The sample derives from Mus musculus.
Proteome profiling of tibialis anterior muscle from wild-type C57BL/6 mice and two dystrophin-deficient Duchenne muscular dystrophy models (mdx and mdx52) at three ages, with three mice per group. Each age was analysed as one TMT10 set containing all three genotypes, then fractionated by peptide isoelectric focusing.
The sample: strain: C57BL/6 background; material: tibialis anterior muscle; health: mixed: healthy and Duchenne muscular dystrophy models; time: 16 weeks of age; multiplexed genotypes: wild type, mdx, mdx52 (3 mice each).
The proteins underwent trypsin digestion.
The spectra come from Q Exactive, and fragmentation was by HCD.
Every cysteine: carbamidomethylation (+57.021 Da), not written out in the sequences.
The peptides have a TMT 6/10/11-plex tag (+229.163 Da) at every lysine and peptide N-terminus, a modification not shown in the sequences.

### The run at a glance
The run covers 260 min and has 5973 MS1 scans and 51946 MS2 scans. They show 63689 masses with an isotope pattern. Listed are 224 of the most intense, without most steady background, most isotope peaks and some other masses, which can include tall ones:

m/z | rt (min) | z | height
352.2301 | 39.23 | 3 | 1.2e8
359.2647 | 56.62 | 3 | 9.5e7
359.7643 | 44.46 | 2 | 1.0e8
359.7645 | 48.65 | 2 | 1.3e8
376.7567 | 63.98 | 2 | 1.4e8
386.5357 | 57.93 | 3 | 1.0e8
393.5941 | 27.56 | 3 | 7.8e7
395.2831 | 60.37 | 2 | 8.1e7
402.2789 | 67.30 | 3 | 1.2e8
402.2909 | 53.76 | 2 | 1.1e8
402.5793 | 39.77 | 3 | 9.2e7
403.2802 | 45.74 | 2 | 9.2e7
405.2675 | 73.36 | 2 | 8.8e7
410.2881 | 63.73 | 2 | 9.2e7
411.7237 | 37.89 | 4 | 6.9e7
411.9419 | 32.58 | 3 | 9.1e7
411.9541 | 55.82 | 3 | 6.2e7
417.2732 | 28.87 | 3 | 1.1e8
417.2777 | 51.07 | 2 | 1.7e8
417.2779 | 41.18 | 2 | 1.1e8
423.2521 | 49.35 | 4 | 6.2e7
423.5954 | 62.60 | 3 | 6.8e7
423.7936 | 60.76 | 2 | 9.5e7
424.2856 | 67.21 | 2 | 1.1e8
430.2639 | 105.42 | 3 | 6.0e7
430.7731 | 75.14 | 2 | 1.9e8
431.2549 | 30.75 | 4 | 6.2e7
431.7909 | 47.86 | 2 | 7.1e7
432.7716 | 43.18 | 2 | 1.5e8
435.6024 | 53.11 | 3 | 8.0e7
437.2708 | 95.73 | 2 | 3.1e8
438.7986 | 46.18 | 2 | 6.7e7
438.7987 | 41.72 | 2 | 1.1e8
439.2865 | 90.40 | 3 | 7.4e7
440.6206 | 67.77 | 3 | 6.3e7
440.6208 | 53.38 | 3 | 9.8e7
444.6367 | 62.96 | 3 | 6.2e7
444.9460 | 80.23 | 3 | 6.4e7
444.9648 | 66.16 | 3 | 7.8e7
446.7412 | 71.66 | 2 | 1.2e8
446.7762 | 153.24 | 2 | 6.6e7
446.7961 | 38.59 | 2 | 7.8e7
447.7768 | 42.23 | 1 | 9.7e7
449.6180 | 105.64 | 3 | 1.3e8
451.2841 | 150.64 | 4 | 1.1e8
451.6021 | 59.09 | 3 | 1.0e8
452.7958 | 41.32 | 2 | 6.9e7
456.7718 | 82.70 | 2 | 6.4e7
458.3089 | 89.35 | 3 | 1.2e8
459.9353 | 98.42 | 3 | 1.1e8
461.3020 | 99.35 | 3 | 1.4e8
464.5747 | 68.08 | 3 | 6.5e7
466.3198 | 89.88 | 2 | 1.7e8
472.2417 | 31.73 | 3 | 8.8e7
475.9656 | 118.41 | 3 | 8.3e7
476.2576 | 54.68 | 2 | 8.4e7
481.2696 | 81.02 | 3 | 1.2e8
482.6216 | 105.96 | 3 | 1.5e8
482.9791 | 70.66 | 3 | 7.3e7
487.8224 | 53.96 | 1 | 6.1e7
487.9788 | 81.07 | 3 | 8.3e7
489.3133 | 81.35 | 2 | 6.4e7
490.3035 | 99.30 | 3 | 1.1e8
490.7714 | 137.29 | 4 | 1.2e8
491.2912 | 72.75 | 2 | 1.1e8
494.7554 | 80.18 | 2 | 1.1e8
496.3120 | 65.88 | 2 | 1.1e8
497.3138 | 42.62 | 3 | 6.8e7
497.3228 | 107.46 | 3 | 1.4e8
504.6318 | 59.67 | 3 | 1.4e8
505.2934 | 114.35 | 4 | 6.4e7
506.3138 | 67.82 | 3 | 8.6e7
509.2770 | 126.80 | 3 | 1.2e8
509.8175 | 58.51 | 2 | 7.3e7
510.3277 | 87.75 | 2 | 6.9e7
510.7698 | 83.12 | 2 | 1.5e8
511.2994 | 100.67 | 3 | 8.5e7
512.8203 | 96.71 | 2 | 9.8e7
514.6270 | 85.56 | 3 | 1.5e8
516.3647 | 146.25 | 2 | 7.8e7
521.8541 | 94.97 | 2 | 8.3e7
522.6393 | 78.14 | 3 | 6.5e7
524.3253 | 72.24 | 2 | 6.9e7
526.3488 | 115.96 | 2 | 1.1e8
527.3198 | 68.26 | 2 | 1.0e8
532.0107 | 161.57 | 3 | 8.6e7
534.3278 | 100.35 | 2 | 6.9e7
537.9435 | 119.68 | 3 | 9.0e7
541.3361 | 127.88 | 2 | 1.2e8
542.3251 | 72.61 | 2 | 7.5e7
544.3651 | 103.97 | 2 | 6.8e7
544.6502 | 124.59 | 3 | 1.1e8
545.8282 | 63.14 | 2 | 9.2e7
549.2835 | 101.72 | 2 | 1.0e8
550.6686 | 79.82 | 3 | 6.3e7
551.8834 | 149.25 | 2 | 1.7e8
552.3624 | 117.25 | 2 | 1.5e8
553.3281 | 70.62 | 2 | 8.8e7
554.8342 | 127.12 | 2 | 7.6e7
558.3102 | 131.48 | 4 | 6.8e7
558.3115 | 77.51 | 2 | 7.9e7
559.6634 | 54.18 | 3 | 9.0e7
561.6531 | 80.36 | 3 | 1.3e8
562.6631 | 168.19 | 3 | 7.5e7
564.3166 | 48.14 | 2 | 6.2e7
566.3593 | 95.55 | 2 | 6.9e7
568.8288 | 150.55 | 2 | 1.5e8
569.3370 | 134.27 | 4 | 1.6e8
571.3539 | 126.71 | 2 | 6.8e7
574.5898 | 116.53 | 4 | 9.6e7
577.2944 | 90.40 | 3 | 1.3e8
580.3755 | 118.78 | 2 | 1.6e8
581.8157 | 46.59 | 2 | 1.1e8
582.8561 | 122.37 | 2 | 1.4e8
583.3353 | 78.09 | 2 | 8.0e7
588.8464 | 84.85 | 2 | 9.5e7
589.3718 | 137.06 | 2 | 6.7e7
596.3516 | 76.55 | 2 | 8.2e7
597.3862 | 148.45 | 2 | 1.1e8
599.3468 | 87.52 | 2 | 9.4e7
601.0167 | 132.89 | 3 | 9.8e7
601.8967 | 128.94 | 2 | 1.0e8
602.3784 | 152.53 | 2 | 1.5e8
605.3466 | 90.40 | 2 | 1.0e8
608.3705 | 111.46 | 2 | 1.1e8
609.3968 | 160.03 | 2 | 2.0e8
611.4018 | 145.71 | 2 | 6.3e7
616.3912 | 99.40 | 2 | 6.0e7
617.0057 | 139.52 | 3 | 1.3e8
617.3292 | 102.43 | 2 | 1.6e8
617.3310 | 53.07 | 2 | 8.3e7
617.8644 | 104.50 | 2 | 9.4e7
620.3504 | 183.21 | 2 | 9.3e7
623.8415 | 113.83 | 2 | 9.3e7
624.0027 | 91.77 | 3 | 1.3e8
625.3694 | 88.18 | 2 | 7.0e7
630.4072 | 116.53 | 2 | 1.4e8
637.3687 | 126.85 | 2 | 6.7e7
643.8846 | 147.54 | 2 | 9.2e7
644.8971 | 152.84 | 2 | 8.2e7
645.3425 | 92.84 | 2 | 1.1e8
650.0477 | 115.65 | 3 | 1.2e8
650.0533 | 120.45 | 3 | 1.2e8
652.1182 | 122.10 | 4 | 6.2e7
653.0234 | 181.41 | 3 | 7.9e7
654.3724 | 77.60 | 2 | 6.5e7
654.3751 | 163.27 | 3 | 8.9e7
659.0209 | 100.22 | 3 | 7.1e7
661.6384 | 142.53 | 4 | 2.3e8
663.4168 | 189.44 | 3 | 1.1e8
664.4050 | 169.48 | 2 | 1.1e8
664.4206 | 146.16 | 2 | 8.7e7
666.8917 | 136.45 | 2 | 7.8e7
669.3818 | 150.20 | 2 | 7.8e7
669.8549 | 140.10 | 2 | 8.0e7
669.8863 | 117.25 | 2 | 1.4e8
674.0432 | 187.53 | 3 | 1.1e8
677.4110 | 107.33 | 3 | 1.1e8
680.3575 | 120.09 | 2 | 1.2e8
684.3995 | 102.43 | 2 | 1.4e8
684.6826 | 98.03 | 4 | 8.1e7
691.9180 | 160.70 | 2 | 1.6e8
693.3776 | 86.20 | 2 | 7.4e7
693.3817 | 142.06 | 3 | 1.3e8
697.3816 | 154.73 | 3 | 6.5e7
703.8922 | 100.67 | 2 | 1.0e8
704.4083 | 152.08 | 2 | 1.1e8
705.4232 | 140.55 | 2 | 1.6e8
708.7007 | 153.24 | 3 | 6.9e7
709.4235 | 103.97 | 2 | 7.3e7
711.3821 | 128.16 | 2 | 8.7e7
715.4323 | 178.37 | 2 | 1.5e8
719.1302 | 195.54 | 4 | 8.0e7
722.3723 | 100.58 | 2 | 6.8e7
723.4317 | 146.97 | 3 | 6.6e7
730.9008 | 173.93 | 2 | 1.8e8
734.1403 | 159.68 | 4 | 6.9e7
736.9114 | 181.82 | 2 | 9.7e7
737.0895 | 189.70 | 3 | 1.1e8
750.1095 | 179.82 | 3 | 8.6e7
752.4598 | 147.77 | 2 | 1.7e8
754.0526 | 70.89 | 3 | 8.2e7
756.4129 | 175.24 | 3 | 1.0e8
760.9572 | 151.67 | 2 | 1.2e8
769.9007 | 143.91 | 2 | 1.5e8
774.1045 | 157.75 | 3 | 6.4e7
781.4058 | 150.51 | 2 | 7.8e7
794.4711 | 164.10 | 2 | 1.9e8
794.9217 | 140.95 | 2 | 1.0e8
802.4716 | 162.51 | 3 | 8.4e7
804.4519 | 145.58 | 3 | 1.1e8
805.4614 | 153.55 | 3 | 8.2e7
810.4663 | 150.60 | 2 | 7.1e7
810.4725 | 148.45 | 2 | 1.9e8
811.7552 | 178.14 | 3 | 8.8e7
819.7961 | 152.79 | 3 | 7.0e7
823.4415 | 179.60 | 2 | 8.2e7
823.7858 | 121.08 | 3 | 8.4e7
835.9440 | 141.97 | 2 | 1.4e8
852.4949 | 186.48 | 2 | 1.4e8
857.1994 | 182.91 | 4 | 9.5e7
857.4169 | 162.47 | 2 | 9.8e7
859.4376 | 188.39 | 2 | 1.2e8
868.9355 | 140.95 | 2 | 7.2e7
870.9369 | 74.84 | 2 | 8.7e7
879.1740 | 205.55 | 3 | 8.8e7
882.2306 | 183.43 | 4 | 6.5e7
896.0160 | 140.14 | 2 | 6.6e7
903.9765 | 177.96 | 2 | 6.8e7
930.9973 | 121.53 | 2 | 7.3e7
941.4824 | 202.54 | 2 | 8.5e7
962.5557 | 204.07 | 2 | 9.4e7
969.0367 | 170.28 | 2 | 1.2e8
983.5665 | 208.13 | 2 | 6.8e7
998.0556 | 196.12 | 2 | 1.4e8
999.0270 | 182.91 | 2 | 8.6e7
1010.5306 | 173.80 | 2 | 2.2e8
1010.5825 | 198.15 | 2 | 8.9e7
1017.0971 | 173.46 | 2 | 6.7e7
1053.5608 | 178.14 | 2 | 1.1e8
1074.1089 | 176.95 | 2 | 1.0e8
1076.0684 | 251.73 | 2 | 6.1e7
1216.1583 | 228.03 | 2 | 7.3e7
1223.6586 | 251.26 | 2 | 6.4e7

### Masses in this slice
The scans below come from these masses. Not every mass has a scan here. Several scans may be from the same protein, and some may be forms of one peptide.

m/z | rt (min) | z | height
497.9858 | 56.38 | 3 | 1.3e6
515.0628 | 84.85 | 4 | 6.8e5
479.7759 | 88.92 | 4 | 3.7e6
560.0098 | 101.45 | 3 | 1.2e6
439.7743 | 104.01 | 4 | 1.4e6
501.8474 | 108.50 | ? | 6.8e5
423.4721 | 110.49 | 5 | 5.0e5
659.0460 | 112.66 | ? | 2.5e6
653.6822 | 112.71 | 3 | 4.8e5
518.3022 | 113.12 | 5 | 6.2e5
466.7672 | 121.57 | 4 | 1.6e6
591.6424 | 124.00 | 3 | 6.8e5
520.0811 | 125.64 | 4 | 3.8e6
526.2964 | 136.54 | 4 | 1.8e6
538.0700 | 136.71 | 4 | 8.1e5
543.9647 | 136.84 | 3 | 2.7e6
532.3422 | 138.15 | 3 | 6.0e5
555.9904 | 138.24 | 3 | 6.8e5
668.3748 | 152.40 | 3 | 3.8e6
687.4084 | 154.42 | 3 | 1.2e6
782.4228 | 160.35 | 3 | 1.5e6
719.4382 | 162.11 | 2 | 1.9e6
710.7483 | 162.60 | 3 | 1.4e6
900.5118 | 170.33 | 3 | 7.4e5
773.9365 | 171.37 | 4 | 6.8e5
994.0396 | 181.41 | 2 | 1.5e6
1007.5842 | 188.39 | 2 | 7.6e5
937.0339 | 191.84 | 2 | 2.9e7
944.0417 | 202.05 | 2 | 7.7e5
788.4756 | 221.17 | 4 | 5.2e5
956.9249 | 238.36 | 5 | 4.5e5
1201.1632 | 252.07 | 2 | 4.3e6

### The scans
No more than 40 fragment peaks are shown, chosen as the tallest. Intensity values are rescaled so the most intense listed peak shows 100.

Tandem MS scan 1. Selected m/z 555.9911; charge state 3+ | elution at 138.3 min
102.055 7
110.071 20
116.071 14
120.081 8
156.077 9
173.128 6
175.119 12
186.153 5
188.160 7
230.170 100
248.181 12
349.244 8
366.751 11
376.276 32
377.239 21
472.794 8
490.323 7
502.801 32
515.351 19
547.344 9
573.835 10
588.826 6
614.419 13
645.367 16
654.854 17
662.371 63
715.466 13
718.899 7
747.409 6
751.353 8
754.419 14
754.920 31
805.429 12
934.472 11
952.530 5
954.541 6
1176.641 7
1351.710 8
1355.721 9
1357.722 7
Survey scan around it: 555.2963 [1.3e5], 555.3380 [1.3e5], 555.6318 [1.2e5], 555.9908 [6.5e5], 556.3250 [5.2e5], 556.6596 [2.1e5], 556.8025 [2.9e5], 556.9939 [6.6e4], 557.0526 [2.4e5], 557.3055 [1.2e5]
Annotated peaks: imm. E = 102.055 | imm. F = 120.081 | intact tag = 230.170 | a1 = 349.244 | y4^2 = 366.751 | y1 = 376.276 | b1 = 377.239 | b2 = 490.323 | y6^2 = 502.801 | y2-NH3 = 515.351 | b3 = 547.344 | y8^2 = 588.826 | y3-NH3 = 614.419 | y9^2 = 645.367 | b4 = 662.371 | y4-NH3 = 715.466 | b5 = 805.429 | b6 = 934.472 | y8 = 1176.641
Call: FLGDE[Methyl]ETVRK
ID confidence: favoured, 80%
Other possibilities: FLGDEE[Methyl]TVRK - outside chance, 5%
Same sequence; the site is what is uncertain.

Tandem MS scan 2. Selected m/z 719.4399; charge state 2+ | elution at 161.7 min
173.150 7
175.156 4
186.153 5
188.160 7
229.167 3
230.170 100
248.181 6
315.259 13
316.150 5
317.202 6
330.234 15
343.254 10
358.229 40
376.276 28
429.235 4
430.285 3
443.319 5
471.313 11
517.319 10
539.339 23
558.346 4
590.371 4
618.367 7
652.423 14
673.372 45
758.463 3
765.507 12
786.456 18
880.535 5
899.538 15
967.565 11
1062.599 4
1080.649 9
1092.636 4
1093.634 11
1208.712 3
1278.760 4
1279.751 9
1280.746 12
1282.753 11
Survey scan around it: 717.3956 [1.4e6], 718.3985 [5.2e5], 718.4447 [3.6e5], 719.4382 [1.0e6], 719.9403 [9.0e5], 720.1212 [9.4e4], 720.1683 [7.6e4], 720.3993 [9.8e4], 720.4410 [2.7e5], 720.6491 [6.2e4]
Annotated peaks: intact tag = 230.170 | internal ISD = 316.150 | a1 = 330.234 | b1 = 358.229 | y1 = 376.276 | internal ISDI = 429.235 | a2 = 443.319 | b2 = 471.313 | y2 = 539.339 | b3 = 558.346 | y3 = 652.423 | b4 = 673.372 | a5 = 758.463 | y4 = 765.507 | b5 = 786.456 | y5 = 880.535 | b6 = 899.538 | y6 = 967.565 | b7 = 1062.599 | y7 = 1080.649
Call: QISDILYK
ID confidence: secure, 99%

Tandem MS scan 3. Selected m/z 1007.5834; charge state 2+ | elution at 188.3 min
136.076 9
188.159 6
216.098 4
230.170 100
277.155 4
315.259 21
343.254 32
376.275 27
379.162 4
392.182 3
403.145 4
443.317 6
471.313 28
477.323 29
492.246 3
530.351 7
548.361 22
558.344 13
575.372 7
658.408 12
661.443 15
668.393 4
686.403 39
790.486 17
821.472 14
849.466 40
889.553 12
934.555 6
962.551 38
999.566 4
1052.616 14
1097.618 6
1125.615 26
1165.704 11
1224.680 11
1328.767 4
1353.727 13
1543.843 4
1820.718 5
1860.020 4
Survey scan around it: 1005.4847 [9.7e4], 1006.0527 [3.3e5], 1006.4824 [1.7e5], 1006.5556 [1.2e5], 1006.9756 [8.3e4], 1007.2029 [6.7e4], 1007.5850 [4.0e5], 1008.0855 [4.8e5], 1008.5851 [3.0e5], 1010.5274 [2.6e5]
Annotated peaks: imm. Y = 136.076 | internal QS = 216.098 | intact tag = 230.170 | internal YL = 277.155 | a1 = 315.259 | b1 = 343.254 | y1 = 376.275 | internal SQY = 379.162 | internal YVE = 392.182 | a2 = 443.317 | b2 = 471.313 | y2 = 477.323 | internal SQYL = 492.246 | a3 = 530.351 | y3 = 548.361 | b3 = 558.344 | a4 = 658.408 | y4 = 661.443 | b4-H2O = 668.393 | b4 = 686.403 | y5 = 790.486 | a5 = 821.472 | b5 = 849.466 | y6 = 889.553 | a6 = 934.555 | b6 = 962.551 | y7 = 1052.616 | a7 = 1097.618 | b7 = 1125.615 | y8 = 1165.704 | b8 = 1224.680 | y9 = 1328.767 | b9 = 1353.727 | y11 = 1543.843
Call: LQSQYLYVELATK
ID confidence: secure, 99%

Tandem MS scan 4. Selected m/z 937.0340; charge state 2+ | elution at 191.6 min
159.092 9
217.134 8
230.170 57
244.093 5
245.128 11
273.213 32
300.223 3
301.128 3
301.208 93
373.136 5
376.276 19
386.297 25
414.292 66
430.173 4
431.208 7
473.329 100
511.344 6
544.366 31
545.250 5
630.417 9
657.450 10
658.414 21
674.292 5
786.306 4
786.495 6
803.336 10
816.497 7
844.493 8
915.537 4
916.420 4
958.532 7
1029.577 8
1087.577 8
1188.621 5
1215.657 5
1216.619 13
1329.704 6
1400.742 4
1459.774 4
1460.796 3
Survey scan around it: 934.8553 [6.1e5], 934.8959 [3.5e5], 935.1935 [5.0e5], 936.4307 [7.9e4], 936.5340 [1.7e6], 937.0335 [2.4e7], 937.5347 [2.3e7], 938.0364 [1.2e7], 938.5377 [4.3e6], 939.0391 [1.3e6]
Annotated peaks: imm. W = 159.092 | internal PF-CO = 217.134 | intact tag = 230.170 | internal NE = 244.093 | internal PF = 245.128 | a1 = 273.213 | internal WN = 301.128 | b1 = 301.208 | internal NEE = 373.136 | y1 = 376.276 | a2 = 386.297 | b2 = 414.292 | internal WNE = 430.173 | internal PFW = 431.208 | y2 = 473.329 | b3 = 511.344 | y3 = 544.366 | internal PFWN = 545.250 | a4 = 630.417 | y4 = 657.450 | b4 = 658.414 | internal PFWNE = 674.292 | y5 = 786.495 | internal PFWNEE = 803.336 | a5 = 816.497 | b5 = 844.493 | y6 = 915.537 | b6 = 958.532 | y7 = 1029.577 | b7 = 1087.577 | a8 = 1188.621 | y8 = 1215.657 | b8 = 1216.619 | b9 = 1329.704 | b10 = 1400.742 | y10 = 1459.774 | y10+i = 1460.796
Call: ALPFWNEEIAPK
ID confidence: secure, 99%

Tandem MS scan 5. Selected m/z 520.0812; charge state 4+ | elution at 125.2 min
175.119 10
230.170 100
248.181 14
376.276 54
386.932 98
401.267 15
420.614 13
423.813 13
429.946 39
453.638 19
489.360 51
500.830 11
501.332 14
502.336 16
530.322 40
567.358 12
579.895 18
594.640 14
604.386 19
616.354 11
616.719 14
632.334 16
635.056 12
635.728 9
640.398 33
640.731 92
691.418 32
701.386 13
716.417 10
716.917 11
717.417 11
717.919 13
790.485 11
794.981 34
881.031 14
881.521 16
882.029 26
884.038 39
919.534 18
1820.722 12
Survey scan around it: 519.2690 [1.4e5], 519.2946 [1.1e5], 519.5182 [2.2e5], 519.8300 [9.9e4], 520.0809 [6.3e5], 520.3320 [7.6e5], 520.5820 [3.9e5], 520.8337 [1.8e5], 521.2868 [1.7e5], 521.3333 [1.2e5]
Annotated peaks: intact tag = 230.170 | y1 = 376.276 | b4^3 = 386.932 | b5^3 = 429.946 | y2 = 489.360 | b8^3 = 530.322 | b4^2 = 579.895 | y3 = 604.386 | y4 = 691.418 | y5 = 790.485 | b8^2 = 794.981 | y6 = 919.534
Call: KVKDEVSDLK
ID confidence: secure, 99%

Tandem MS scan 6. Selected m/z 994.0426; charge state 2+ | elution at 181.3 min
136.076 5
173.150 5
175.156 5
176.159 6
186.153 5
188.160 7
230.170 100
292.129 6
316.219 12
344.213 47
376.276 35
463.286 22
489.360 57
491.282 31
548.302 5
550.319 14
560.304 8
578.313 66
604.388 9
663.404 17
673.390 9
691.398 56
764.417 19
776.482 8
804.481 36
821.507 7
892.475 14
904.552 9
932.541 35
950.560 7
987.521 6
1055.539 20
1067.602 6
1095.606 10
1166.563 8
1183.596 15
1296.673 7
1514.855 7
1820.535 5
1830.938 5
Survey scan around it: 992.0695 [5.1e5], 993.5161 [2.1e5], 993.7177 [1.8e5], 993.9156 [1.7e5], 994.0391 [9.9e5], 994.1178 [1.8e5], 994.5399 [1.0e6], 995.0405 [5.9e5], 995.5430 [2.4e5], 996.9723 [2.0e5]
Annotated peaks: imm. Y = 136.076 | intact tag = 230.170 | internal QY = 292.129 | a1 = 316.219 | b1 = 344.213 | y1 = 376.276 | a2 = 463.286 | y2 = 489.360 | b2 = 491.282 | a3 = 550.319 | b3-H2O = 560.304 | b3 = 578.313 | y3 = 604.388 | a4 = 663.404 | b4-H2O = 673.390 | b4 = 691.398 | y4 = 764.417 | a5 = 776.482 | b5 = 804.481 | y5 = 892.475 | a6 = 904.552 | b6 = 932.541 | y6 = 1055.539 | a7 = 1067.602 | b7 = 1095.606 | y7-NH3 = 1166.563 | y7 = 1183.596 | y8 = 1296.673
Call: NFSLLQYQCDLK
ID confidence: secure, 99%

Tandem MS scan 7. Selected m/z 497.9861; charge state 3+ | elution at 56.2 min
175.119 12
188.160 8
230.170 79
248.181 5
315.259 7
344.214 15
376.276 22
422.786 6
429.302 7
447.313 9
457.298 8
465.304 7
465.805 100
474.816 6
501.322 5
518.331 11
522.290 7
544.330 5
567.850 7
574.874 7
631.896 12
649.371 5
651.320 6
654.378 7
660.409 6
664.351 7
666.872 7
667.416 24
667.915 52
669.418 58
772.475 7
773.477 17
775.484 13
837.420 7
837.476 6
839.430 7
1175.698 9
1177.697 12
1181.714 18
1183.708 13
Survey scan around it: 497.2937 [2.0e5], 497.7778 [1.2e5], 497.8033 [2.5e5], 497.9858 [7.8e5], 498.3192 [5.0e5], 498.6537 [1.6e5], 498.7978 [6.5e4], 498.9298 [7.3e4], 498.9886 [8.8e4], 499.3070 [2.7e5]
Annotated peaks: intact tag = 230.170 | b1 = 344.214 | y1 = 376.276 | y3-NH3^2 = 422.786 | a2 = 429.302 | b2 = 457.298 | y4^2 = 474.816 | y5^2 = 518.331 | b3 = 544.330 | y6^2 = 574.874
Call: NLSSQKK
ID confidence: secure, 99%

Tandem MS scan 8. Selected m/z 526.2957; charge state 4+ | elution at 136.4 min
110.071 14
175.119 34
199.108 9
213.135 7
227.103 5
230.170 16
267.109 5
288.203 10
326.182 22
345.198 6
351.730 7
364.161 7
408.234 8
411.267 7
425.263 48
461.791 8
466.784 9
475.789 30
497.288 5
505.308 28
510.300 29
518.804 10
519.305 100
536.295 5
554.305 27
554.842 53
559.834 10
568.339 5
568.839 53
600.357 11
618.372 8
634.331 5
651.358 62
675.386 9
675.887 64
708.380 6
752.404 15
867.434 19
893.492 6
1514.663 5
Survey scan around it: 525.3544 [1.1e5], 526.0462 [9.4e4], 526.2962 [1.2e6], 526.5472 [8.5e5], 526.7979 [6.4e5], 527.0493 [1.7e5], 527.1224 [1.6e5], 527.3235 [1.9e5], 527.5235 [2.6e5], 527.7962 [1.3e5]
Annotated peaks: imm. H = 110.071 | y1 = 175.119 | internal TP = 199.108 | y3^2 = 213.135 | internal PE = 227.103 | intact tag = 230.170 | internal EH = 267.109 | y2 = 288.203 | y5^2 = 326.182 | b1 = 345.198 | b2^2 = 351.730 | internal PEH = 364.161 | y3-NH3 = 408.234 | y3 = 425.263 | b4-H2O^2 = 466.784 | b4^2 = 475.789 | b5-H2O^2 = 510.300 | b5^2 = 519.305 | y4-H2O = 536.295 | y4 = 554.305 | b6-H2O^2 = 559.834 | b6^2 = 568.839 | b7^2 = 618.372 | y5-NH3 = 634.331 | y5 = 651.358 | b8^2 = 675.887 | y6 = 752.404 | y7 = 867.434
Call: DKFTSVVDTPEHLR
ID confidence: secure, 99%

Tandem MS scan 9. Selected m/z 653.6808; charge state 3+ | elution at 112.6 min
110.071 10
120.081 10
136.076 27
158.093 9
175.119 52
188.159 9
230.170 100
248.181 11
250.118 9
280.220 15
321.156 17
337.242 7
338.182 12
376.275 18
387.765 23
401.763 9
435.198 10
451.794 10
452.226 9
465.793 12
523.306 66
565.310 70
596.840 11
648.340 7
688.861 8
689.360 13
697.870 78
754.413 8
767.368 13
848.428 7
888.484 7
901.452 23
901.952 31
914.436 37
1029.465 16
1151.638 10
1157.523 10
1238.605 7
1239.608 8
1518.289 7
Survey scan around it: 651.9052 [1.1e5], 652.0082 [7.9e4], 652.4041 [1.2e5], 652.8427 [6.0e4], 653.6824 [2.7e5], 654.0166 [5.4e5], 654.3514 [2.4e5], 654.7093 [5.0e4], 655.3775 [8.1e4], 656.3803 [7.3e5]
Annotated peaks: imm. F = 120.081 | imm. Y = 136.076 | y1-NH3 = 158.093 | y1 = 175.119 | intact tag = 230.170 | y2-NH3 = 321.156 | y2 = 338.182 | b3^2 = 401.763 | y3-NH3 = 435.198 | y3 = 452.226 | b4^2 = 465.793 | b5^2 = 523.306 | y4 = 565.310 | b6^2 = 596.840 | b8-H2O^2 = 688.861 | b8-NH3^2 = 689.360 | b8^2 = 697.870 | b9^2 = 754.413 | y6 = 767.368 | y7 = 914.436 | y8 = 1029.465 | y9 = 1157.523
Call: KNTQDFSDINYR
ID confidence: secure, 99%

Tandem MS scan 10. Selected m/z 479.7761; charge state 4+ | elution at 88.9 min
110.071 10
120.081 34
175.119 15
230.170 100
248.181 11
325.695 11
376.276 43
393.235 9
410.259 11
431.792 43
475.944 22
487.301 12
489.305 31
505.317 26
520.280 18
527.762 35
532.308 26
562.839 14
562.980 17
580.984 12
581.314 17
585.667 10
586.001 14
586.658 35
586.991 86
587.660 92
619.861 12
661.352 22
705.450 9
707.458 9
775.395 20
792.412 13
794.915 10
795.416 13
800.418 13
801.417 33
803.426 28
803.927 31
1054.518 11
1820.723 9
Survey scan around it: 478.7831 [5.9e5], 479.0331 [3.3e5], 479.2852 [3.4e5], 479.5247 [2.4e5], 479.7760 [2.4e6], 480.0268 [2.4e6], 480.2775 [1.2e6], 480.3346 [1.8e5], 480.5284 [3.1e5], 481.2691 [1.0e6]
Annotated peaks: imm. F = 120.081 | intact tag = 230.170 | y1 = 376.276 | b1 = 393.235 | y3^2 = 431.792 | y2-H2O = 487.301 | y4^2 = 489.305 | y2 = 505.317 | b6^2 = 527.762 | b2-NH3 = 532.308 | y5^2 = 562.839 | y6^2 = 619.861 | b3-NH3 = 661.352 | b4-NH3 = 775.395 | b4 = 792.412 | b6 = 1054.518
Call: YRENFDKEK
ID confidence: secure, 99%

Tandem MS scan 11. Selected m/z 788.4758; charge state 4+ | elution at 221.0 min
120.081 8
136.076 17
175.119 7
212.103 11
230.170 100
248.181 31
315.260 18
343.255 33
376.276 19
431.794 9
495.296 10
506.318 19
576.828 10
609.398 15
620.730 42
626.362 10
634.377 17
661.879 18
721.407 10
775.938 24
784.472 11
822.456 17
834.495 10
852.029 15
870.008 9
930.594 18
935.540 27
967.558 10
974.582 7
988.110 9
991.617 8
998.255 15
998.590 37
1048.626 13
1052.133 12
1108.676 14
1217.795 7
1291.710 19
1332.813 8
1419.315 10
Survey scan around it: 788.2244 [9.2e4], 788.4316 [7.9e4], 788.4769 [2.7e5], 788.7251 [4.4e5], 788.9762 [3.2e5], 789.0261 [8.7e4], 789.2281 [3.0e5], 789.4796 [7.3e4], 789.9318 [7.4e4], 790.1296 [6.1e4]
Annotated peaks: imm. Y = 136.076 | intact tag = 230.170 | a1 = 315.260 | b1 = 343.255 | y1 = 376.276 | y3^2 = 431.794 | b2 = 506.318 | y6^2 = 609.398 | y10^3 = 620.730 | b3 = 634.377 | b4 = 721.407 | b5 = 822.456 | y10^2 = 930.594 | b6 = 935.540 | b13^2 = 967.558 | y11^2 = 988.110 | y4 = 991.617 | b7 = 1048.626 | y12^2 = 1052.133 | y13^2 = 1108.676 | y6 = 1217.795 | b9 = 1291.710 | y7 = 1332.813
Call: LYQSTLLQDGLKDLLEEKK
ID confidence: secure, 99%

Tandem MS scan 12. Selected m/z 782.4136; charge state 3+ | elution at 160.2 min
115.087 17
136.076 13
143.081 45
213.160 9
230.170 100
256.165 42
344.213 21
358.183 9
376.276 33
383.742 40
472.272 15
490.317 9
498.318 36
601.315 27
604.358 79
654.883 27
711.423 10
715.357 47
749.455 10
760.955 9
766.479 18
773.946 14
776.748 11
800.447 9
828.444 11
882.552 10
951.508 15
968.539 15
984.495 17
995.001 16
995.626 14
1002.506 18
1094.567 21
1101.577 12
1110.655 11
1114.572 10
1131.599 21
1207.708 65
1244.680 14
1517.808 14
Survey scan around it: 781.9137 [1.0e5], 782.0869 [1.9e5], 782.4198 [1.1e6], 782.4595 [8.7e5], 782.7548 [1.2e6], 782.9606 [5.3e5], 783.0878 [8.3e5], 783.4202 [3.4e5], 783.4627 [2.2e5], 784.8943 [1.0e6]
Annotated peaks: imm. Y = 136.076 | internal VL = 213.160 | intact tag = 230.170 | b1 = 344.213 | y1 = 376.276 | y4^2 = 383.742 | b2 = 472.272 | b3 = 601.315 | b4 = 715.357 | y4-NH3 = 749.455 | y4 = 766.479 | prec-NH3^3 = 776.748 | a5 = 800.447 | b5 = 828.444 | y6-NH3 = 951.508 | y6 = 968.539 | b7-H2O = 984.495 | b7 = 1002.506 | b8 = 1101.577 | y7-NH3 = 1114.572 | y7 = 1131.599 | y8 = 1244.680 | y11 = 1517.808
Call: NQENISSVLYSDSFRK
ID confidence: probable, 90%

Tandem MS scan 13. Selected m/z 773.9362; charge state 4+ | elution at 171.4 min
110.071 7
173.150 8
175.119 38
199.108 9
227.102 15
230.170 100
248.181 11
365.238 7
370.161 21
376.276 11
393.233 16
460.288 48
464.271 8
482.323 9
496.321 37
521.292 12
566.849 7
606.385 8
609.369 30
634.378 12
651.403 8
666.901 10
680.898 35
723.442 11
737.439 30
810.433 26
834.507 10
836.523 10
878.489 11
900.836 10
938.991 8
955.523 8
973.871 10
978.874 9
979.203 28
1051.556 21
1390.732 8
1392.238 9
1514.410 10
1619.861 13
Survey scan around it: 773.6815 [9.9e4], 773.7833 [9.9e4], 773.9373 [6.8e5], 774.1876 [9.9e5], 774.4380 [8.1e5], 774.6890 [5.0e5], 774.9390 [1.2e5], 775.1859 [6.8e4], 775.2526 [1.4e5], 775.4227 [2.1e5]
Annotated peaks: y1 = 175.119 | internal PT = 199.108 | internal PE = 227.102 | intact tag = 230.170 | a1 = 365.238 | internal PEE[Methyl] = 370.161 | b1 = 393.233 | y4 = 460.288 | b2 = 464.271 | b5^2 = 496.321 | b3 = 521.292 | y8^2 = 566.849 | a4 = 606.385 | b7^2 = 609.369 | b4 = 634.378 | b8^2 = 680.898 | b9^2 = 737.439 | y12^2 = 810.433 | b17^3 = 878.489 | y20^3 = 900.836 | y16^2 = 1051.556 | y12 = 1619.861
Call: YAGLKPEE[Methyl]LPTCESLKDTIAR
ID confidence: favoured, 80%
Other possibilities: YAGLKPE[Methyl]ELPTCESLKDTIAR - outside chance, 10%
Same sequence; the site is what is uncertain.

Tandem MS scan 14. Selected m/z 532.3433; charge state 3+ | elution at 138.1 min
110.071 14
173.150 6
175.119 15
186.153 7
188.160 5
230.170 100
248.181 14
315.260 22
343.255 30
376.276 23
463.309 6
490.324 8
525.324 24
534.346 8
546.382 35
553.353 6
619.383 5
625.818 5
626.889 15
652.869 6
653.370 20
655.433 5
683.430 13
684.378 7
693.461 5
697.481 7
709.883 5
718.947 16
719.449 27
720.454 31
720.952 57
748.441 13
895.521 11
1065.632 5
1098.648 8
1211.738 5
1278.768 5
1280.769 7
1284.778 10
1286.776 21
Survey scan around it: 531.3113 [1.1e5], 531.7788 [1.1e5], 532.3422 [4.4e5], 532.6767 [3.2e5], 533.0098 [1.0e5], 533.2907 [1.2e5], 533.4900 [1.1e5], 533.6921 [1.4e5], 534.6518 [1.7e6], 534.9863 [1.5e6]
Annotated peaks: intact tag = 230.170 | a1 = 315.260 | b1 = 343.255 | y1 = 376.276 | b2 = 490.324 | b5^2 = 525.324 | y3 = 546.382 | y6^2 = 553.353 | y7^2 = 626.889 | y5 = 748.441
Call: IFKSDGLK
ID confidence: secure, 99%

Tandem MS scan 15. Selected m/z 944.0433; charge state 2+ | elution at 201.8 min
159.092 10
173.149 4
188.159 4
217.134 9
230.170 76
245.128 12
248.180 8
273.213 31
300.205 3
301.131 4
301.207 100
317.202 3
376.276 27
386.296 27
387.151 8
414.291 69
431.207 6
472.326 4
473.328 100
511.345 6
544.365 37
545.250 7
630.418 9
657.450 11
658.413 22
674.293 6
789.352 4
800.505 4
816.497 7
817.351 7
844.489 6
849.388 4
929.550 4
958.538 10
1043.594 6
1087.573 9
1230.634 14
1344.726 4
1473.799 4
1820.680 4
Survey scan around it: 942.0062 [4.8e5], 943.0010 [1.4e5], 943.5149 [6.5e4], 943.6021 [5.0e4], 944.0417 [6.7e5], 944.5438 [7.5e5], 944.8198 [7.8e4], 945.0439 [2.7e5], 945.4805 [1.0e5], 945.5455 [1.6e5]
Against scan 4, this peptide measures about 14.02 Da heavier. The peaks in common include that scan's b4, b5, b6, b7, y1, y2, y3 and y4. Shifted by that mass: scan 4's b8 to 1230.634, y5 to 800.505, y6 to 929.550, y7 to 1043.594, y10 to 1473.799.
Annotated peaks: imm. W = 159.092 | internal PF-CO = 217.134 | intact tag = 230.170 | internal PF = 245.128 | a1 = 273.213 | internal WN = 301.131 | b1 = 301.207 | y1 = 376.276 | a2 = 386.296 | internal NEE[Methyl] = 387.151 | b2 = 414.291 | internal PFW = 431.207 | y2 = 473.328 | b3 = 511.345 | y3 = 544.365 | internal PFWN = 545.250 | a4 = 630.418 | y4 = 657.450 | b4 = 658.413 | internal PFWNE = 674.293 | y5 = 800.505 | a5 = 816.497 | internal PFWNEE[Methyl] = 817.351 | b5 = 844.489 | y6 = 929.550 | b6 = 958.538 | y7 = 1043.594 | b7 = 1087.573 | b8 = 1230.634 | y10 = 1473.799
Call: ALPFWNEE[Methyl]IAPK
ID confidence: probable, 90%

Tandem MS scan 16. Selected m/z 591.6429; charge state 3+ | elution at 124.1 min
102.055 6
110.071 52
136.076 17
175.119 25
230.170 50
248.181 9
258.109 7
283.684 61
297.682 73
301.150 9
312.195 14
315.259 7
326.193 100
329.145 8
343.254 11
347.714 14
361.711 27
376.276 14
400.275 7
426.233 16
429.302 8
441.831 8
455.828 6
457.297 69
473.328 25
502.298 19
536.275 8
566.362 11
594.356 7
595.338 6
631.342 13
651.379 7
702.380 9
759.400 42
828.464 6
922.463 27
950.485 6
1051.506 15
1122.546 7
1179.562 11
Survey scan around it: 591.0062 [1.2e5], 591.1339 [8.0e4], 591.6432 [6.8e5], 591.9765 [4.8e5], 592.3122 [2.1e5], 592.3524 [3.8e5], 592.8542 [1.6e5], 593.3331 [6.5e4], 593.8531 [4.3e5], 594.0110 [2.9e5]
Annotated peaks: imm. E = 102.055 | imm. H = 110.071 | imm. Y = 136.076 | y1 = 175.119 | intact tag = 230.170 | internal GAE = 258.109 | b4^2 = 297.682 | y2-NH3 = 301.150 | a1 = 315.259 | b5^2 = 326.193 | internal GAEA = 329.145 | b1 = 343.254 | b6^2 = 361.711 | b2 = 400.275 | b7^2 = 426.233 | a3 = 429.302 | b3 = 457.297 | y4 = 502.298 | b9^2 = 536.275 | a4 = 566.362 | b4 = 594.356 | y5 = 631.342 | b5 = 651.379 | y6 = 702.380 | y7 = 759.400 | y8 = 922.463 | y9 = 1051.506 | y10 = 1122.546 | y11 = 1179.562
Call: IGGHGAEYGAEALE[Methyl]R
ID confidence: probable, 90%

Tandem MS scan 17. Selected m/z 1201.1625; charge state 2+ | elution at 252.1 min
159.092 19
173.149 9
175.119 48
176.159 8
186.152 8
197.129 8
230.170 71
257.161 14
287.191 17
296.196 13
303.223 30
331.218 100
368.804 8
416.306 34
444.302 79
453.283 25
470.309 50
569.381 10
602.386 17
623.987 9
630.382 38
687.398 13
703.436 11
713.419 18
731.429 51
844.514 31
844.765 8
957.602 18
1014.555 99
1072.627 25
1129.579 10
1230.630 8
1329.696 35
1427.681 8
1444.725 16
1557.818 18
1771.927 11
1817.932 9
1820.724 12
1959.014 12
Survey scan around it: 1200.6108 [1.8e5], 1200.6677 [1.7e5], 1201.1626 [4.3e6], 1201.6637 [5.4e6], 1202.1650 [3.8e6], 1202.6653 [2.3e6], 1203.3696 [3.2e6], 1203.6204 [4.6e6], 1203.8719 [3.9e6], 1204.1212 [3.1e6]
Annotated peaks: imm. W = 159.092 | y1 = 175.119 | internal VP = 197.129 | intact tag = 230.170 | y2-NH3 = 257.161 | internal VPV = 296.196 | a1 = 303.223 | b1 = 331.218 | a2 = 416.306 | b2 = 444.302 | y4-NH3 = 453.283 | y4 = 470.309 | y5 = 569.381 | a3 = 602.386 | b3 = 630.382 | a4 = 703.436 | b4-H2O = 713.419 | b4 = 731.429 | b5 = 844.514 | b6 = 957.602 | y8 = 1014.555 | b7 = 1072.627 | y9 = 1129.579 | y10 = 1230.630 | y11 = 1329.696 | y12 = 1444.725 | y13 = 1557.818 | y15 = 1771.927
Call: TLWTILDVTDQMWVPVVR
ID confidence: secure, 99%

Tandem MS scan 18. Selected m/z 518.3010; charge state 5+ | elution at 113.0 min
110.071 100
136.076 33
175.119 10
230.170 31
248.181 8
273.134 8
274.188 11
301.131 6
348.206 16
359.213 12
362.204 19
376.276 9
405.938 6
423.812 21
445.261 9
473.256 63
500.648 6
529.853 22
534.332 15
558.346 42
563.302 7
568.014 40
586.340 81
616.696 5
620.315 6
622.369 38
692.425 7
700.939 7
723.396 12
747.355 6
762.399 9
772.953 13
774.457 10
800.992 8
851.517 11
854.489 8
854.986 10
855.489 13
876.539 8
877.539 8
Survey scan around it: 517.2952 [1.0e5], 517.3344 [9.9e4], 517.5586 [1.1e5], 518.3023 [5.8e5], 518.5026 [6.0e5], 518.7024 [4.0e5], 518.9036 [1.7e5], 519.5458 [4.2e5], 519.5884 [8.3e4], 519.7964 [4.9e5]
Annotated peaks: imm. H = 110.071 | imm. Y = 136.076 | intact tag = 230.170 | internal HY-CO = 273.134 | internal HY = 301.131 | b1 = 359.213 | b4^2 = 362.204 | y1 = 376.276 | y3^2 = 423.812 | a2 = 445.261 | b2 = 473.256 | y9^3 = 500.648 | y5^2 = 529.853 | y10^3 = 534.332 | a3 = 558.346 | y11^3 = 568.014 | b3 = 586.340 | y12^3 = 622.369 | y8-NH3^2 = 692.425 | y8^2 = 700.939 | b4 = 723.396 | y10^2 = 800.992 | y11^2 = 851.517
Call: ENLHYTTVADRPDIKK
ID confidence: secure, 99%

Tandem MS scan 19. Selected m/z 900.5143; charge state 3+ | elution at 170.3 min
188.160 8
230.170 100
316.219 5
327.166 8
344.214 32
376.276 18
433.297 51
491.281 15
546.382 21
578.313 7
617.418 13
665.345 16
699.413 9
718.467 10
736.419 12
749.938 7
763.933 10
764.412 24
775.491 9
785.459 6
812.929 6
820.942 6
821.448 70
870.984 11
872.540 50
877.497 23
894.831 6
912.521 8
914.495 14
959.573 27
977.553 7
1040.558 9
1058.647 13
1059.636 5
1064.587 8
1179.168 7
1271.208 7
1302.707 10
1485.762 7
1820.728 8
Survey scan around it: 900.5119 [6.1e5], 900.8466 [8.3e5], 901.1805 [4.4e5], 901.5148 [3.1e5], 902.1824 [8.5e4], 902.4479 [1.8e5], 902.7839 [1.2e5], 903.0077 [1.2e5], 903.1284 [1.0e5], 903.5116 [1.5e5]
Annotated peaks: intact tag = 230.170 | a1 = 316.219 | internal PGTA = 327.166 | b1 = 344.214 | y1 = 376.276 | y2 = 433.297 | b2 = 491.281 | y3 = 546.382 | b3 = 578.313 | y4 = 617.418 | b4 = 665.345 | b8^2 = 699.413 | y5 = 718.467 | a5 = 736.419 | b9^2 = 763.933 | b5 = 764.412 | y6 = 775.491 | b10-NH3^2 = 812.929 | b10^2 = 821.448 | b11^2 = 870.984 | y7 = 872.540 | b6 = 877.497 | prec-NH3^3 = 894.831 | b12^2 = 914.495 | y8 = 959.573 | b7 = 1040.558 | y9 = 1058.647 | y9+i = 1059.636 | y11 = 1302.707
Call: NFSSVLYKEDVSPGTAIGK
ID confidence: secure, 99%

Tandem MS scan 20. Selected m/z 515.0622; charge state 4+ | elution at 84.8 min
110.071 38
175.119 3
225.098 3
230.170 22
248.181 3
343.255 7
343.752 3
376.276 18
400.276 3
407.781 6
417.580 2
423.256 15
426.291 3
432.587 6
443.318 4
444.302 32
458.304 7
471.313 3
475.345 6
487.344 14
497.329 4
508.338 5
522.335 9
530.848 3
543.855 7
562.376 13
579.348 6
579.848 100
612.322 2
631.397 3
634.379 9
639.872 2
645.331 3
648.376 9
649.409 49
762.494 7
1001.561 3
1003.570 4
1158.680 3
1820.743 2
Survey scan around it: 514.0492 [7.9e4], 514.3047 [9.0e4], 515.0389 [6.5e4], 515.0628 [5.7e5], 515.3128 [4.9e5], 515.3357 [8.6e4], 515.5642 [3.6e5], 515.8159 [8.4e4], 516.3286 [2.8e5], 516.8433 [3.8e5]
Annotated peaks: imm. H = 110.071 | intact tag = 230.170 | b2^2 = 343.752 | y1 = 376.276 | b3^2 = 407.781 | b7^3 = 432.587 | b4^2 = 458.304 | y2 = 475.345 | b5^2 = 522.335 | y3 = 562.376 | b6^2 = 579.848 | y4-H2O = 631.397 | b7^2 = 648.376 | y4 = 649.409 | y5 = 762.494 | b6 = 1158.680
Call: VKQTQDHISSVK
ID confidence: secure, 99%

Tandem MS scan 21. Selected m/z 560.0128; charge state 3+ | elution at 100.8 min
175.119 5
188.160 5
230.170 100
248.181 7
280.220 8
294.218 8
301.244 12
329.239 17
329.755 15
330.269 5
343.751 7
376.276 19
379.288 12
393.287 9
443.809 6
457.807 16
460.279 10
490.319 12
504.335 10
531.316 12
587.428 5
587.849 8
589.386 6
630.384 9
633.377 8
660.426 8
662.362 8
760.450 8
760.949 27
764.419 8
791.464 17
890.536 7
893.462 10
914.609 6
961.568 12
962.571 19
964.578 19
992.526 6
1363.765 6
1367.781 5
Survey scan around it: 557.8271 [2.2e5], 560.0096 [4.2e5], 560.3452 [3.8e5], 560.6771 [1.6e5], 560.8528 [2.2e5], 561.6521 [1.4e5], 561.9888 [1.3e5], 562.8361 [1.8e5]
Annotated peaks: intact tag = 230.170 | b1^2 = 294.218 | b2^2 = 343.751 | y1 = 376.276 | b3^2 = 393.287 | b4^2 = 457.807 | y2 = 504.335 | b1 = 587.428 | b6^2 = 587.849 | y3 = 633.377 | y4 = 764.419 | y5 = 893.462 | b4 = 914.609 | y6 = 992.526
Call: KVVEMEQK
ID confidence: secure, 99%

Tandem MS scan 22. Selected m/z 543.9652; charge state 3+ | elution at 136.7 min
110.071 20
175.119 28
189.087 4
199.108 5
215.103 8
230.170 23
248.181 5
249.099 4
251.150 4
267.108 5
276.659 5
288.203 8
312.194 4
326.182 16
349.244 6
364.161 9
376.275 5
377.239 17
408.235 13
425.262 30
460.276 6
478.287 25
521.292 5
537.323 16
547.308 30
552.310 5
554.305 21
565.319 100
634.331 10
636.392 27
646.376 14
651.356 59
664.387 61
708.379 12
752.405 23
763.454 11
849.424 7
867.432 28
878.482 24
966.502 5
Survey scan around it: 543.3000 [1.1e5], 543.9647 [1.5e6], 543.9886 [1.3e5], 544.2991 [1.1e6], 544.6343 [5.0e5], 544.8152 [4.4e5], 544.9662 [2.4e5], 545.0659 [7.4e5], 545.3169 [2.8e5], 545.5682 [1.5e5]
Relative to scan 8, the neutral mass is about 472.28 Da lighter. Shared peaks include scan 8's y1, y2, y3, y4, y5, y5^2, y6 and y7.
Annotated peaks: imm. H = 110.071 | y1 = 175.119 | internal TS = 189.087 | internal TP = 199.108 | internal VD = 215.103 | intact tag = 230.170 | internal EH-H2O = 249.099 | internal HL = 251.150 | internal EH = 267.108 | y2 = 288.203 | y5^2 = 326.182 | a1 = 349.244 | internal PEH = 364.161 | b1 = 377.239 | y3-NH3 = 408.235 | y3 = 425.262 | b2-H2O = 460.276 | b2 = 478.287 | a3 = 537.323 | b3-H2O = 547.308 | y4 = 554.305 | b3 = 565.319 | y5-NH3 = 634.331 | a4 = 636.392 | b4-H2O = 646.376 | y5 = 651.356 | b4 = 664.387 | y6 = 752.405 | b5 = 763.454 | y7-H2O = 849.424 | y7 = 867.432 | b6 = 878.482 | y8 = 966.502
Call: FTSVVDTPEHLR
ID confidence: secure, 99%

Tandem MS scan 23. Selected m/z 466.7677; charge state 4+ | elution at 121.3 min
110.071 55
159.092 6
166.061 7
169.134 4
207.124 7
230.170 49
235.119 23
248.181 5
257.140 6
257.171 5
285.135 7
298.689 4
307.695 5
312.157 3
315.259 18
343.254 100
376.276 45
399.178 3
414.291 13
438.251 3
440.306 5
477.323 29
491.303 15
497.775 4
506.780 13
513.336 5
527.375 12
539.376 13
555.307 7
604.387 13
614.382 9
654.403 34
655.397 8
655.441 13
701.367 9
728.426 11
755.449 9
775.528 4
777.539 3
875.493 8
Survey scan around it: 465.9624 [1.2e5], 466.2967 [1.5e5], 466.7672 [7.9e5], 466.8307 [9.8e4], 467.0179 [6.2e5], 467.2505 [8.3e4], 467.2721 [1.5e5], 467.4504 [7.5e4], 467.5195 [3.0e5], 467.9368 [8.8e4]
Annotated peaks: imm. H = 110.071 | internal PH-CO = 207.124 | intact tag = 230.170 | internal PH = 235.119 | internal HF-CO = 257.140 | internal HF = 285.135 | y3-H2O^2 = 298.689 | y3^2 = 307.695 | internal PVD = 312.157 | a1 = 315.259 | b1 = 343.254 | y1 = 376.276 | internal HFN = 399.178 | y5^2 = 438.251 | b2 = 440.306 | y2 = 477.323 | y6-H2O^2 = 497.775 | y6^2 = 506.780 | b3 = 539.376 | y7^2 = 555.307 | y3 = 614.382 | b4 = 654.403 | b4+i = 655.397 | y4 = 728.426 | b5 = 755.449 | y5 = 875.493
Call: LPVDTPHFNHTK
ID confidence: secure, 99%

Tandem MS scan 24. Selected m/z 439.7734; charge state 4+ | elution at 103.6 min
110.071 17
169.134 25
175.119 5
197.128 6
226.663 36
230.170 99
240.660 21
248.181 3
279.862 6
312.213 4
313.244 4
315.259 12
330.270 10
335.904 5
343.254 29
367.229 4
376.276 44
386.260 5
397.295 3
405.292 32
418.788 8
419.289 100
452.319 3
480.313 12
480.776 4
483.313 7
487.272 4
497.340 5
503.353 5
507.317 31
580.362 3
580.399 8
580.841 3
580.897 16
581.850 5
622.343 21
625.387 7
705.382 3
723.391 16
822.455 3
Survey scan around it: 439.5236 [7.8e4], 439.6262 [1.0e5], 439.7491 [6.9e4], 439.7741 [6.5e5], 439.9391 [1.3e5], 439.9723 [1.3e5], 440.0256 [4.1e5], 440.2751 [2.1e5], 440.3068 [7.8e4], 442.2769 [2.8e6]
Annotated peaks: imm. H = 110.071 | internal PV-CO = 169.134 | internal PV = 197.128 | intact tag = 230.170 | b2^2 = 240.660 | b3^3 = 279.862 | b4^3 = 312.213 | a1 = 315.259 | b1 = 343.254 | y1 = 376.276 | b3^2 = 419.289 | a2 = 452.319 | b2 = 480.313 | y2 = 507.317 | y3 = 622.343 | b7^2 = 625.387 | y4-H2O = 705.382 | y4 = 723.391 | y5 = 822.455
Call: LHKPVTDMK
ID confidence: secure, 99%

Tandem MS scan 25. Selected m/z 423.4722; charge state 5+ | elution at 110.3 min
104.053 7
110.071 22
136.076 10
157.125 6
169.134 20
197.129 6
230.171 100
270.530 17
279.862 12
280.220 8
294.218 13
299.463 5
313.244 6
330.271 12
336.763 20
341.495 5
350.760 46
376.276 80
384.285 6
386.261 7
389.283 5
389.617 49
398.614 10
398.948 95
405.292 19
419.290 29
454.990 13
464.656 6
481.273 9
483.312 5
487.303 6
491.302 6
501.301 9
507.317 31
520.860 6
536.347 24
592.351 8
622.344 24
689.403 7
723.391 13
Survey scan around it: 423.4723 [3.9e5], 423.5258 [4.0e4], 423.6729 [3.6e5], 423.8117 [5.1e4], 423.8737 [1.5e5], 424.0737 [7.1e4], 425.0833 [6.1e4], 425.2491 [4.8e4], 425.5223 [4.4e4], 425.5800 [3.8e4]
Relative to scan 24, this peptide measures about 357.26 Da heavier. Recurring here: that scan's y1, y2, y3 and y4. Shifted by that mass, divided by the ion's charge: that scan's b2^2 to 419.290 (b3^2 here), b3^3 to 398.948 (b4^3 here).
Annotated peaks: imm. M = 104.053 | imm. H = 110.071 | internal PV-CO = 169.134 | internal PV = 197.129 | intact tag = 230.171 | b3^3 = 279.862 | b1^2 = 294.218 | b2^2 = 350.760 | y1 = 376.276 | b4^3 = 398.948 | b3^2 = 419.290 | y2 = 507.317 | b8^3 = 536.347 | y3 = 622.344 | y4 = 723.391
Call: KLHKPVTDMK
ID confidence: secure, 99%

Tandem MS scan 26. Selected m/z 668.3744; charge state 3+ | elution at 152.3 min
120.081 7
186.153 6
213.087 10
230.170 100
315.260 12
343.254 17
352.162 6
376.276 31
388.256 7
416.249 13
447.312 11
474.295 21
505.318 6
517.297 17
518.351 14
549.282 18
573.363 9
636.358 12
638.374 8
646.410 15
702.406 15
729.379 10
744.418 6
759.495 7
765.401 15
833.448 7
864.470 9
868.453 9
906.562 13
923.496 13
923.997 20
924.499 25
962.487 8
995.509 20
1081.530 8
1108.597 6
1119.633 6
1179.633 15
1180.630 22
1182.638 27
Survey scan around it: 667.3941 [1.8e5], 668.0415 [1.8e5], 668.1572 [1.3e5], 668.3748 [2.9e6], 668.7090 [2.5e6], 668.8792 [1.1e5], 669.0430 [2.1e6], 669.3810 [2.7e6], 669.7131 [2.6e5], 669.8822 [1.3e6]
Annotated peaks: imm. F = 120.081 | intact tag = 230.170 | y1 = 376.276 | a1 = 388.256 | b1 = 416.249 | y2 = 447.312 | b2 = 517.297 | y3 = 518.351 | b7^2 = 549.282 | y4 = 646.410 | b4 = 729.379 | y5 = 759.495 | b5-NH3 = 868.453 | y6 = 906.562
Call: WTPDRPDFIQAAK
ID confidence: secure, 99%

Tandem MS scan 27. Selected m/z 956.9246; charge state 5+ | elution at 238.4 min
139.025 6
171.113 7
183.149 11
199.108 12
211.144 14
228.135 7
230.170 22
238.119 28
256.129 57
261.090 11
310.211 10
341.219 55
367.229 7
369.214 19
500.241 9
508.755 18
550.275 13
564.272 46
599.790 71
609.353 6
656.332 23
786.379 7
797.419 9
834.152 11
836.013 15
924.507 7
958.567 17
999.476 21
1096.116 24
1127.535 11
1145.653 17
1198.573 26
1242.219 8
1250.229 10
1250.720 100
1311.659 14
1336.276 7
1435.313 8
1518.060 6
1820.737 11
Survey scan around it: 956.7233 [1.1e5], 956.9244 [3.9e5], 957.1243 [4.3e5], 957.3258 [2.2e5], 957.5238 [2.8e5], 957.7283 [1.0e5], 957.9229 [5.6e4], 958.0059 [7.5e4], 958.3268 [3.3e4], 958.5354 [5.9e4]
Annotated peaks: internal GI = 171.113 | internal LP-CO = 183.149 | internal PT = 199.108 | internal LP = 211.144 | internal LN = 228.135 | intact tag = 230.170 | internal PTG-H2O = 238.119 | internal PTG = 256.129 | internal ME = 261.090 | internal PIV = 310.211 | internal LNL = 341.219 | b1 = 367.229 | internal LPTG = 369.214 | b7^2 = 500.241 | b8^2 = 564.272 | b9^2 = 599.790 | b3 = 609.353 | b10^2 = 656.332 | b12^2 = 786.379 | b5 = 797.419 | y17^3 = 834.152 | y10^2 = 836.013 | y6 = 958.567 | b7 = 999.476 | y14^2 = 1096.116 | b8 = 1127.535 | y15^2 = 1145.653 | b9 = 1198.573 | y17-NH3^2 = 1242.219 | y17^2 = 1250.720 | b10 = 1311.659
Call: HLEGMSDQAIMELNLPTGIPIVYELDQNLKPTKPMR picked at isotope +1
ID confidence: probable, 85%

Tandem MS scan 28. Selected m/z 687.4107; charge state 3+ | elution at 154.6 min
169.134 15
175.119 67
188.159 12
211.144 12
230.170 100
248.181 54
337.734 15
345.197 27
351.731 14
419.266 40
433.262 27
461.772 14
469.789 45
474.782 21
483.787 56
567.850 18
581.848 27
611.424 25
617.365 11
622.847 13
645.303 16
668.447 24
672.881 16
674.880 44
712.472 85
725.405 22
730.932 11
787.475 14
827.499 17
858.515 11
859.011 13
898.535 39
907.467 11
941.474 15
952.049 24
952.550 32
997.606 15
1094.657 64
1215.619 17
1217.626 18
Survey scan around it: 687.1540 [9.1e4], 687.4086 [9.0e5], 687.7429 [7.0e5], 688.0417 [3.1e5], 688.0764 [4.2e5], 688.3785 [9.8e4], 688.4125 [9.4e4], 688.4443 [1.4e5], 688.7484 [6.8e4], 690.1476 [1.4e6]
Annotated peaks: y1 = 175.119 | internal PI = 211.144 | intact tag = 230.170 | b1 = 345.197 | b2^2 = 351.731 | b3^2 = 433.262 | b4-H2O^2 = 474.782 | b4^2 = 483.787 | b6^2 = 581.848 | y5 = 611.424 | b7^2 = 617.365 | b8^2 = 674.880 | y6 = 712.472 | b9^2 = 725.405 | y7 = 827.499 | y13^2 = 858.515 | y13^2+i = 859.011 | y8 = 898.535 | y9 = 997.606 | y10 = 1094.657
Call: DKYTPVADTPILIR
ID confidence: secure, 99%

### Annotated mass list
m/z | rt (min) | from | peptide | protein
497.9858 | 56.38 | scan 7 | NLSSQKK | Neb
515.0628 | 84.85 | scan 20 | VKQTQDHISSVK | Neb
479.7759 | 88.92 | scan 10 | YRENFDKEK | Neb
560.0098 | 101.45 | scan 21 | KVVEMEQK | Neb
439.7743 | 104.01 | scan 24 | LHKPVTDMK | Neb
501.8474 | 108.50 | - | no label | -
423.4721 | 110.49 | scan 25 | KLHKPVTDMK | Neb
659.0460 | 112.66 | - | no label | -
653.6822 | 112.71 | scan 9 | KNTQDFSDINYR | Neb
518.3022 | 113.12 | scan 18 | ENLHYTTVADRPDIKK | Neb
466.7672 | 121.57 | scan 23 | LPVDTPHFNHTK | Neb
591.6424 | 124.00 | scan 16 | IGGHGAEYGAEALE[Methyl]R | Hba-a1
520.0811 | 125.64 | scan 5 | KVKDEVSDLK | Neb
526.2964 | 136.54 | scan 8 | DKFTSVVDTPEHLR | Neb
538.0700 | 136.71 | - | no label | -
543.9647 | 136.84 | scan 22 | FTSVVDTPEHLR | Neb
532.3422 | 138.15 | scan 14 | IFKSDGLK | Slc25a4
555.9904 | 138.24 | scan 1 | FLGDE[Methyl]ETVRK (site uncertain) | Pgam2 (or a close relative)
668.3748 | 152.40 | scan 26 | WTPDRPDFIQAAK | Neb
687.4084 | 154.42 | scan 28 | DKYTPVADTPILIR | Neb
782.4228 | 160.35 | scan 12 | NQENISSVLYSDSFRK | Neb
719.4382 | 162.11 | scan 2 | QISDILYK | Neb
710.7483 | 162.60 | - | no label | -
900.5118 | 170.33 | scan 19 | NFSSVLYKEDVSPGTAIGK | Neb
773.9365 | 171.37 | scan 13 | YAGLKPEE[Methyl]LPTCESLKDTIAR (site uncertain) | Pgam2
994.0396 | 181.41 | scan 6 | NFSLLQYQCDLK | Neb
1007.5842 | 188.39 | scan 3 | LQSQYLYVELATK | Neb
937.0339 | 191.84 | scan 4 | ALPFWNEEIAPK | Pgam2
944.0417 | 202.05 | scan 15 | ALPFWNEE[Methyl]IAPK | Pgam2
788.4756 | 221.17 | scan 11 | LYQSTLLQDGLKDLLEEKK | Klhl41
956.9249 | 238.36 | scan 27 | HLEGMSDQAIMELNLPTGIPIVYELDQNLKPTKPMR picked at isotope +1 | Pgam2
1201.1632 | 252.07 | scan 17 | TLWTILDVTDQMWVPVVR | Pgam2

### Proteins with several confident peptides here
- Scans 1, 4, 13, 15, 17 and 27: 5 peptides of Phosphoglycerate mutase 2 (Pgam2, O70250). These scans cover residues 66-83, 142-174 and 196-241 of its 253 residues. 1 of the peptides could also come from a close relative.
- Scans 2, 3, 5, 6, 7, 8, 9, 10, 12, 18, 19, 20, 21, 22, 23, 24, 25, 26 and 28: 19 peptides of Nebulin (Neb, A0A571BF58). These scans cover residues 5687-5698, 5914-5926, 5964-5977, 6209-6222, 6229-6236, 6261-6270, 6319-6331, 6491-6506, 6554-6562, 6597-6606, 6836-6842, 6872-6883, 6907-6925, 6932-6943, 7245-7260, 7315-7326 and 7331-7338 of its 7523 residues.